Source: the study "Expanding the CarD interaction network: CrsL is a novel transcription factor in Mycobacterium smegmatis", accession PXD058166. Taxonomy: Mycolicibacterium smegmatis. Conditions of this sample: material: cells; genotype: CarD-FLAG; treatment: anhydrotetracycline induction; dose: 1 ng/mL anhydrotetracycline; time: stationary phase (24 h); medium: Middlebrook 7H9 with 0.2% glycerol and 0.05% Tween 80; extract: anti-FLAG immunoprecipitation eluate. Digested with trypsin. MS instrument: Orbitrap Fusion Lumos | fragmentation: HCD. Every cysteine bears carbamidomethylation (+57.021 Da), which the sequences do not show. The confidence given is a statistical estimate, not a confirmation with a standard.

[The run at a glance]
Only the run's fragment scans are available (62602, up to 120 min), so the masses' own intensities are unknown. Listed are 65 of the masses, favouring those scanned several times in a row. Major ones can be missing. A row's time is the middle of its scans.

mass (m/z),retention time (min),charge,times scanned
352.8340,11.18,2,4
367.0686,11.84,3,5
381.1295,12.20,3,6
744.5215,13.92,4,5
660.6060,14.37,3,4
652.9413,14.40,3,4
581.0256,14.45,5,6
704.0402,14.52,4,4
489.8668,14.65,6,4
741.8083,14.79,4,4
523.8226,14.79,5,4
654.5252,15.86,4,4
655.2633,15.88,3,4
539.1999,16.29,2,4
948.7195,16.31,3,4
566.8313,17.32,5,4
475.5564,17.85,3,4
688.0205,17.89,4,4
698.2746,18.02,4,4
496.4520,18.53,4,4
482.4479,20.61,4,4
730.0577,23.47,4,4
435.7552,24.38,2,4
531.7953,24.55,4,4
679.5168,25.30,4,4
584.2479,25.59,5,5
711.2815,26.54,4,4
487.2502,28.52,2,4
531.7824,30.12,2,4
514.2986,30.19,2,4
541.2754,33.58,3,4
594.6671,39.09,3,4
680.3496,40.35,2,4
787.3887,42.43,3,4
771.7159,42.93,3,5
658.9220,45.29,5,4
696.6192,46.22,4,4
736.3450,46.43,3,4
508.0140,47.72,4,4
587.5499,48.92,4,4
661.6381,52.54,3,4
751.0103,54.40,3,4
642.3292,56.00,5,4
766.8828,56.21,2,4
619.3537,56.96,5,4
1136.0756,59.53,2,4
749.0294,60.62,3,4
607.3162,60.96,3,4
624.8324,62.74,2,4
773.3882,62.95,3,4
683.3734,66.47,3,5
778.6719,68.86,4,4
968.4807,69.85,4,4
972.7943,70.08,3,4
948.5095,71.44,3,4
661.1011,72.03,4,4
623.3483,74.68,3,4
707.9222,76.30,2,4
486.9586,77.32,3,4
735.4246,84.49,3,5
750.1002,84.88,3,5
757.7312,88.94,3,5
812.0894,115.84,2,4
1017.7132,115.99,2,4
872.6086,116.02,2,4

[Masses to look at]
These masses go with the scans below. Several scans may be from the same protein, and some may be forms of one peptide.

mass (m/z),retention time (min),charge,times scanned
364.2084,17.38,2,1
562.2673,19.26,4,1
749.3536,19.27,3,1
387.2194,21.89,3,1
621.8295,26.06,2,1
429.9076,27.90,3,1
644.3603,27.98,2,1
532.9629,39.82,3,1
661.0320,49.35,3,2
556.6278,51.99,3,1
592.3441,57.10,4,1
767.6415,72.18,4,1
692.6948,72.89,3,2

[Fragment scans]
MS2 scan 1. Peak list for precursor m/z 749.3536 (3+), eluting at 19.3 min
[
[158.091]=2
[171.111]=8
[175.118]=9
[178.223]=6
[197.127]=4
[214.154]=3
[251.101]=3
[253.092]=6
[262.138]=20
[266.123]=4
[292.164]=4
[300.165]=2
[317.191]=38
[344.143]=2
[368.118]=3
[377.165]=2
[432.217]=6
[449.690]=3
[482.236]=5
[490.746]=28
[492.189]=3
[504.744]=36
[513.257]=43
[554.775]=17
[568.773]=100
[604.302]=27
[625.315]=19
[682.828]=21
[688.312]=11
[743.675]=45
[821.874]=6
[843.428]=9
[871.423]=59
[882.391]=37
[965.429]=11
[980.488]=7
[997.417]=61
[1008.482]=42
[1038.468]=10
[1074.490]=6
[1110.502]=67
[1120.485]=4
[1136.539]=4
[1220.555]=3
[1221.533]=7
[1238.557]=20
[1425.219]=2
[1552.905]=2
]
Peptide call: VAAERESQHQLDDYTADAAR (0.99)
Labelled peaks: y(1)-NH3 = 158.091; b(2) = 171.111; y(1) = 175.118; a(3) = 214.154; int(QH) = 266.123; y(3)-NH3 = 300.165; y(3) = 317.191; int(LDD) = 344.143; y(4) = 432.217; b(9)^2 = 504.744; b(10)^2 = 568.773; y(6) = 604.302; b(11)^2 = 625.315; b(12)^2 = 682.828; y(12)^2 = 688.312; prec-NH3^3 = 743.675; b(14)^2 = 821.874; a(8) = 843.428; b(8) = 871.423; y(8) = 882.391; b(17)^2 = 965.429; a(9) = 980.488; y(9) = 997.417; b(9) = 1008.482; y(18)^2 = 1038.468; y(10) = 1110.502; b(10) = 1136.539; y(11)-H2O = 1220.555; y(11)-NH3 = 1221.533; y(11) = 1238.557

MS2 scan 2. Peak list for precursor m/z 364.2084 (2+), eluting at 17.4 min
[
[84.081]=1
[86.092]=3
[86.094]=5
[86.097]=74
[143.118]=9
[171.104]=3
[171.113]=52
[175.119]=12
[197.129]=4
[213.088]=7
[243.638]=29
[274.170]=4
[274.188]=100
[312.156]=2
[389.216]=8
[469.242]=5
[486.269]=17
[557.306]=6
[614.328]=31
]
Peptide call: LGAPDVR (0.95)
Labelled peaks: imm(L/I) = 86.097; a(2) = 143.118; b(2) = 171.113; y(1) = 175.119; int(PD) = 213.088; y(4)^2 = 243.638; y(2) = 274.188; int(PDV) = 312.156; y(3) = 389.216; y(4)-NH3 = 469.242; y(4) = 486.269; y(5) = 557.306; y(6) = 614.328

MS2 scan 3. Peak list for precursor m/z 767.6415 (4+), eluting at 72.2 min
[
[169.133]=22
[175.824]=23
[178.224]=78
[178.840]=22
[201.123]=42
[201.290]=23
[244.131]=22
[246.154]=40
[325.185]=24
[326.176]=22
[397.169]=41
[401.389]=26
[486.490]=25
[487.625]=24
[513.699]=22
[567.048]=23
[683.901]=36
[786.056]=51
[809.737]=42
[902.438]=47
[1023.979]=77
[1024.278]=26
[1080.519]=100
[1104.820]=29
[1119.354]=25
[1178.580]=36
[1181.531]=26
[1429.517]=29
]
Peptide call: EVADLIAPVLGWSQTDIAREIEHYDAR (0.60)
Labelled peaks: a(2) = 201.123; y(2) = 246.154; b(4)-H2O = 397.169; y(20)^3 = 786.056; y(21)^3 = 809.737; y(15)^2 = 902.438; y(17)^2 = 1023.979; y(18)^2 = 1080.519; y(20)^2 = 1178.580

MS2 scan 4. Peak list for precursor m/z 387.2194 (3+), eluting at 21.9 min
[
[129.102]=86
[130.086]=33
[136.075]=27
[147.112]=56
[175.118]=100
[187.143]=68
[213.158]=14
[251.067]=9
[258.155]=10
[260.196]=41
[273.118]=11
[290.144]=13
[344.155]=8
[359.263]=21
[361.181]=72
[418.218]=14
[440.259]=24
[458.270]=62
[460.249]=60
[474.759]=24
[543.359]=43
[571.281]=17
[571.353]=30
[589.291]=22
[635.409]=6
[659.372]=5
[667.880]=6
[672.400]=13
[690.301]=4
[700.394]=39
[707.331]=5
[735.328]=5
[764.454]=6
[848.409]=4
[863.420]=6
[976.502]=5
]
Peptide call: TRISIEVADR (0.99)
Labelled peaks: y(1) = 175.118; b(2) = 258.155; y(2)-NH3 = 273.118; y(2) = 290.144; y(3)-NH3 = 344.155; y(3) = 361.181; b(4)-H2O = 440.259; b(4) = 458.270; y(4) = 460.249; a(5) = 543.359; y(5)-H2O = 571.281; b(5) = 571.353; y(5) = 589.291; a(6) = 672.400; b(6) = 700.394

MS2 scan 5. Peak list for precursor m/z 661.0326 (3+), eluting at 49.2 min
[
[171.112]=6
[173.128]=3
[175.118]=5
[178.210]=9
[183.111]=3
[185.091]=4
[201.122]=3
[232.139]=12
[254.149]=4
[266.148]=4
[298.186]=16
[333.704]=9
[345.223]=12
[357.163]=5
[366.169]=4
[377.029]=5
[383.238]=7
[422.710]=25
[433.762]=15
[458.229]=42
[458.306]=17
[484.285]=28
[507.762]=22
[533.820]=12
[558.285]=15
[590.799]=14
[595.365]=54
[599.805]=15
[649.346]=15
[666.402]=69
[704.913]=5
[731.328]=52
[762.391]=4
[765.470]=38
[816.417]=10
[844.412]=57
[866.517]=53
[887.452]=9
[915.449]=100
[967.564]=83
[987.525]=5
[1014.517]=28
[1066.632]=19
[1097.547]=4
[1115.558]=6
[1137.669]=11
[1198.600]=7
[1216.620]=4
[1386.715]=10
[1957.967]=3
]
Peptide call: RTAEDTGLAVTTVAHLLGR (0.99)
Labelled peaks: int(GL) = 171.112; int(VT-CO) = 173.128; y(1) = 175.118; int(VT-H2O) = 183.111; int(VT) = 201.122; y(2) = 232.139; y(5)^2 = 298.186; y(6)^2 = 333.704; y(3) = 345.223; b(7)-H2O^2 = 357.163; b(7)^2 = 366.169; y(7)^2 = 383.238; b(8)^2 = 422.710; y(8)^2 = 433.762; b(4) = 458.229; y(4) = 458.306; y(9)^2 = 484.285; b(10)^2 = 507.762; y(10)^2 = 533.820; b(11)^2 = 558.285; y(5) = 595.365; b(12)-H2O^2 = 599.805; y(6) = 666.402; y(14)^2 = 704.913; b(7) = 731.328; b(15)^2 = 762.391; y(7) = 765.470; a(8) = 816.417; b(8) = 844.412; y(8) = 866.517; a(9) = 887.452; b(9) = 915.449; y(9) = 967.564; b(10) = 1014.517; y(10) = 1066.632; b(11)-H2O = 1097.547; b(11) = 1115.558; y(11) = 1137.669; b(12)-H2O = 1198.600; b(12) = 1216.620; b(14) = 1386.715

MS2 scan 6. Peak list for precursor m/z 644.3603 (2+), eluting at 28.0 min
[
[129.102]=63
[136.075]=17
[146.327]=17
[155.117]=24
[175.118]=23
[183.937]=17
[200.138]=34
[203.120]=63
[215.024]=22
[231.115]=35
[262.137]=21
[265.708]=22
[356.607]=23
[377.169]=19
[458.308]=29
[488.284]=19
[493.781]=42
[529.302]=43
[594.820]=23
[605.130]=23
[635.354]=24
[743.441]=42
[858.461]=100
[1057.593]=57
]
Peptide call: VMAKDAVDLAVR (0.99)
Labelled peaks: y(1) = 175.118; int(AK) = 200.138; a(2) = 203.120; b(2) = 231.115; y(4) = 458.308; y(9)^2 = 493.781; y(10)^2 = 529.302; y(11)^2 = 594.820; prec-H2O^2 = 635.354; y(7) = 743.441; y(8) = 858.461; y(10) = 1057.593

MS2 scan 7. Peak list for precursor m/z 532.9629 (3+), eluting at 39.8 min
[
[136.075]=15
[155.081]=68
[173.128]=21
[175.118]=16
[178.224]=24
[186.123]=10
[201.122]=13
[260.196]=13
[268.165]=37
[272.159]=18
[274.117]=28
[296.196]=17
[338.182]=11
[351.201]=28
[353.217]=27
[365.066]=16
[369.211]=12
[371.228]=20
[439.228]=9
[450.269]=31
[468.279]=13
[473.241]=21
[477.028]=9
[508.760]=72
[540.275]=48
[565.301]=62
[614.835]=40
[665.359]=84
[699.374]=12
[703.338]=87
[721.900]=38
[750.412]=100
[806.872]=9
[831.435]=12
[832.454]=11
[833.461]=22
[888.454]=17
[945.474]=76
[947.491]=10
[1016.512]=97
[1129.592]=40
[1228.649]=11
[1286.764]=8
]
Peptide call: PGLTVIAGGKYTTYR (0.99)
Labelled peaks: imm(Y) = 136.075; b(2) = 155.081; int(TV-CO) = 173.128; y(1) = 175.118; int(GK) = 186.123; int(TV) = 201.122; b(3) = 268.165; int(GLT) = 272.159; y(2) = 338.182; b(4)-H2O = 351.201; b(4) = 369.211; int(GLTV) = 371.228; y(3) = 439.228; b(5)-H2O = 450.269; b(5) = 468.279; y(8)^2 = 473.241; y(9)^2 = 508.760; y(4) = 540.275; y(10)^2 = 565.301; y(11)^2 = 614.835; y(12)^2 = 665.359; y(5) = 703.338; y(13)^2 = 721.900; y(14)^2 = 750.412; y(6) = 831.435; y(7) = 888.454; y(8) = 945.474; y(9) = 1016.512; y(10) = 1129.592

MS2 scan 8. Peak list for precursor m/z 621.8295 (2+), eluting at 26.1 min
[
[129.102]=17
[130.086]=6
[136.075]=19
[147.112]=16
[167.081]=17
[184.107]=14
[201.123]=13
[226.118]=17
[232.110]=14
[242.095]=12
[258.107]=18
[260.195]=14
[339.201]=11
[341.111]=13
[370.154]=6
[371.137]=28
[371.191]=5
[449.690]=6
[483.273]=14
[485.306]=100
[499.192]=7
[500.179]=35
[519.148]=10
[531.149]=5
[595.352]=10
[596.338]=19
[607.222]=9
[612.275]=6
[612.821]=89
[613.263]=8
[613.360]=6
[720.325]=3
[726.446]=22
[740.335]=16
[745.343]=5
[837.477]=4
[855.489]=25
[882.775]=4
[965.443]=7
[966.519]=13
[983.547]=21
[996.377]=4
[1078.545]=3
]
Peptide call: QMQELQPQIK (0.99)
Labelled peaks: y(1)-H2O = 129.102; y(1)-NH3 = 130.086; y(1) = 147.112; int(QP) = 226.118; a(2) = 232.110; b(2)-H2O = 242.095; int(QE) = 258.107; y(2) = 260.195; int(LQP) = 339.201; b(3)-H2O = 370.154; b(3)-NH3 = 371.137; int(QEL) = 371.191; y(8)-H2O^2 = 483.273; y(4) = 485.306; b(4)-H2O = 499.192; b(4)-NH3 = 500.179; y(5)-NH3 = 596.338; b(5)-H2O = 612.275; prec-H2O^2 = 612.821; b(5)-NH3 = 613.263; y(5) = 613.360; y(6) = 726.446; b(6)-H2O = 740.335; y(7)-H2O = 837.477; y(7) = 855.489; b(8)-H2O = 965.443; y(8)-NH3 = 966.519; y(8) = 983.547

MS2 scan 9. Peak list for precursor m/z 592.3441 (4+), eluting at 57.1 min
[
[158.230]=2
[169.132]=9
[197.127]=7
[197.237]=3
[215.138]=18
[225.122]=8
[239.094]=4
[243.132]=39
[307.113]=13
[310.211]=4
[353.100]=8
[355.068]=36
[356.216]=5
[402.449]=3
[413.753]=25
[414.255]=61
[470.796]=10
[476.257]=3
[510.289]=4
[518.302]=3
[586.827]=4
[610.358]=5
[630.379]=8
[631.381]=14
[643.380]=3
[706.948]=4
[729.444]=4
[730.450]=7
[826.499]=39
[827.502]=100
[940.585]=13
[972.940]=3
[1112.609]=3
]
Peptide call: AKPLLTASAEVLNAVNAVKPFGR (0.60)
Labelled peaks: b(4)-NH3^2 = 197.127; y(4) = 476.257; y(20)^4 = 518.302; y(11)^2 = 586.827; y(12)^2 = 643.380

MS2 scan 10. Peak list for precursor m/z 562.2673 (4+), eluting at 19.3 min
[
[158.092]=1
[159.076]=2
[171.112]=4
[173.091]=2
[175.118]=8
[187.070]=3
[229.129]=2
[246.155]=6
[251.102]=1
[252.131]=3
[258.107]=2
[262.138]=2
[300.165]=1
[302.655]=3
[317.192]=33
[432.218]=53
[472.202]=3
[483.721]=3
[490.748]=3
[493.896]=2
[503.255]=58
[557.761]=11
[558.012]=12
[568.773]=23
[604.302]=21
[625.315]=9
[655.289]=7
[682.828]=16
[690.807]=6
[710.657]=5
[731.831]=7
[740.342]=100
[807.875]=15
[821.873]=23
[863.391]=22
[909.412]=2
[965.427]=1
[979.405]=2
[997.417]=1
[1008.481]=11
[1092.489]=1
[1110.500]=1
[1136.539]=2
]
The same neutral mass as scan 1, at another charge and at about the same time. Shared peaks include that scan's b(14)^2, b(17)^2, y(1), y(3), y(4), y(6), y(9) and y(10).
Peptide call: VAAERESQHQLDDYTADAAR (0.99)
Labelled peaks: y(1)-NH3 = 158.092; int(AD-CO) = 159.076; b(2) = 171.112; int(TA) = 173.091; y(1) = 175.118; int(AD) = 187.070; y(2)-NH3 = 229.129; y(2) = 246.155; y(5)^2 = 252.131; int(ADA) = 258.107; y(3)-NH3 = 300.165; y(6)^2 = 302.655; y(3) = 317.192; y(4) = 432.218; int(QLDD) = 472.202; b(13)^3 = 493.896; y(5) = 503.255; prec-H2O^4 = 557.761; prec-NH3^4 = 558.012; b(10)^2 = 568.773; y(6) = 604.302; b(11)^2 = 625.315; b(12)^2 = 682.828; b(13)-NH3^2 = 731.831; b(13)^2 = 740.342; b(14)^2 = 821.873; b(15)-H2O^2 = 863.391; b(17)^2 = 965.427; y(9)-H2O = 979.405; y(9) = 997.417; b(9) = 1008.481; y(10)-H2O = 1092.489; y(10) = 1110.500; b(10) = 1136.539

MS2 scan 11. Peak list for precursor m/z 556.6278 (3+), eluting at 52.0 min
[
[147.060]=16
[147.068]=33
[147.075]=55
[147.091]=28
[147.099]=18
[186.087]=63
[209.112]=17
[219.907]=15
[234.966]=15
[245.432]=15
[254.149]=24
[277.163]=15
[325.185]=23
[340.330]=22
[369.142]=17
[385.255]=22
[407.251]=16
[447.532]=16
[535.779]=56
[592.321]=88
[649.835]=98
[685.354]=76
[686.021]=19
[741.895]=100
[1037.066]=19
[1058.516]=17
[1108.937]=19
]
Peptide call: ANLADIWMRPDLPR (0.90)
Labelled peaks: b(2) = 186.087; y(3) = 385.255; y(8)^2 = 535.779; y(9)^2 = 592.321; y(10)^2 = 649.835; y(11)^2 = 685.354; y(12)^2 = 741.895

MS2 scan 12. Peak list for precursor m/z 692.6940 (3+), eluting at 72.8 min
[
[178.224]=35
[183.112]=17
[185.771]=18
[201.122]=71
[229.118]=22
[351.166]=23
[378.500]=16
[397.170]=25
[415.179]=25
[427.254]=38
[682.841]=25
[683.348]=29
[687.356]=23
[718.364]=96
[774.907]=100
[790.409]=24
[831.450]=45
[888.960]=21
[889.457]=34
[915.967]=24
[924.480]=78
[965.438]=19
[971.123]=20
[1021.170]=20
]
Peptide call: EVADLIAPVLGWSQTDIAR plus a sodium ion in place of a proton (+21.982 Da), site not determined (0.40)
Labelled peaks: a(2) = 201.122; b(2) = 229.118; b(4)-H2O = 397.170; b(4) = 415.179; y(12)^2 = 682.841; y(12)^2 isotope = 683.348; y(13)^2 = 718.364; y(14)^2 = 774.907; y(15)^2 = 831.450; y(16)^2 = 888.960; y(16)^2 isotope = 889.457; y(17)-NH3^2 = 915.967; y(17)^2 = 924.480

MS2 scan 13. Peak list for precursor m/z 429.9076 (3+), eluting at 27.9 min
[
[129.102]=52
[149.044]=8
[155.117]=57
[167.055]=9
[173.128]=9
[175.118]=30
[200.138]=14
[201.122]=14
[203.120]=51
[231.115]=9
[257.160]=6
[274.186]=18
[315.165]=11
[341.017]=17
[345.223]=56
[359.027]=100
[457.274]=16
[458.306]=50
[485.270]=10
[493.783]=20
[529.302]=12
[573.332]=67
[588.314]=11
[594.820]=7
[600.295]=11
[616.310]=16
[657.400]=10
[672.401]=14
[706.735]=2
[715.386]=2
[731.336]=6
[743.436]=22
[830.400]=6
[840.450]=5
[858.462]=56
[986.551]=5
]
The same neutral mass as scan 6, in a different charge state and at about the same time. The peaks in common include scan 6's b(2), y(1), y(4), y(7), y(8), y(9)^2, y(10)^2 and y(11)^2.
Peptide call: VMAKDAVDLAVR (0.99)
Labelled peaks: y(1) = 175.118; int(AK) = 200.138; a(2) = 203.120; b(2) = 231.115; y(2)-NH3 = 257.160; y(2) = 274.186; int(AKD) = 315.165; y(3) = 345.223; y(4) = 458.306; y(9)-NH3^2 = 485.270; y(9)^2 = 493.783; y(10)^2 = 529.302; y(5) = 573.332; a(6) = 588.314; y(11)^2 = 594.820; b(6) = 616.310; y(6) = 672.401; y(7) = 743.436; b(8) = 830.400; y(8)-H2O = 840.450; y(8) = 858.462; y(9) = 986.551

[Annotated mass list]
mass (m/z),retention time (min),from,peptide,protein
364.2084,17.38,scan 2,LGAPDVR,Glycerol-3-phosphate dehydrogenase (A0R730)
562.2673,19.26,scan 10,VAAERESQHQLDDYTADAAR,Glycerol-3-phosphate dehydrogenase (A0R730)
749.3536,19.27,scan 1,VAAERESQHQLDDYTADAAR,Glycerol-3-phosphate dehydrogenase (A0R730)
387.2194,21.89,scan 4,TRISIEVADR,Glycerol-3-phosphate dehydrogenase (A0R730)
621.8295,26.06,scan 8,QMQELQPQIK,Membrane protein insertase YidC (A0R7J7)
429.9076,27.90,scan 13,VMAKDAVDLAVR,Glycerol-3-phosphate dehydrogenase (A0R730)
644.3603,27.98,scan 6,VMAKDAVDLAVR,Glycerol-3-phosphate dehydrogenase (A0R730)
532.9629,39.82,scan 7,PGLTVIAGGKYTTYR,Glycerol-3-phosphate dehydrogenase (A0R730)
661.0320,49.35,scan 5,RTAEDTGLAVTTVAHLLGR,Glycerol-3-phosphate dehydrogenase (A0R730)
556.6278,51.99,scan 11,ANLADIWMRPDLPR,Esterase LipO (I7FW09)
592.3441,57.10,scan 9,AKPLLTASAEVLNAVNAVKPFGR (uncertain),"Esterase LipO (I7FW09), if the peptide is right"
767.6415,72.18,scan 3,EVADLIAPVLGWSQTDIAREIEHYDAR (uncertain),"Glycerol-3-phosphate dehydrogenase (A0R730), if the peptide is right"
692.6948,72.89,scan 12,"EVADLIAPVLGWSQTDIAR plus a sodium ion in place of a proton (+21.982 Da), site not determined (only a guess)","Glycerol-3-phosphate dehydrogenase (A0R730), if the peptide is right"

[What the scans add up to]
- Scans 1, 2, 4, 5, 6, 7, 10 and 13: 6 peptides of Glycerol-3-phosphate dehydrogenase (MSMEG_6761, A0R730). These scans cover residues 366-392, 423-441, 494-503 and 537-563 of its 568 residues. Scans 3 and 12 may belong here too.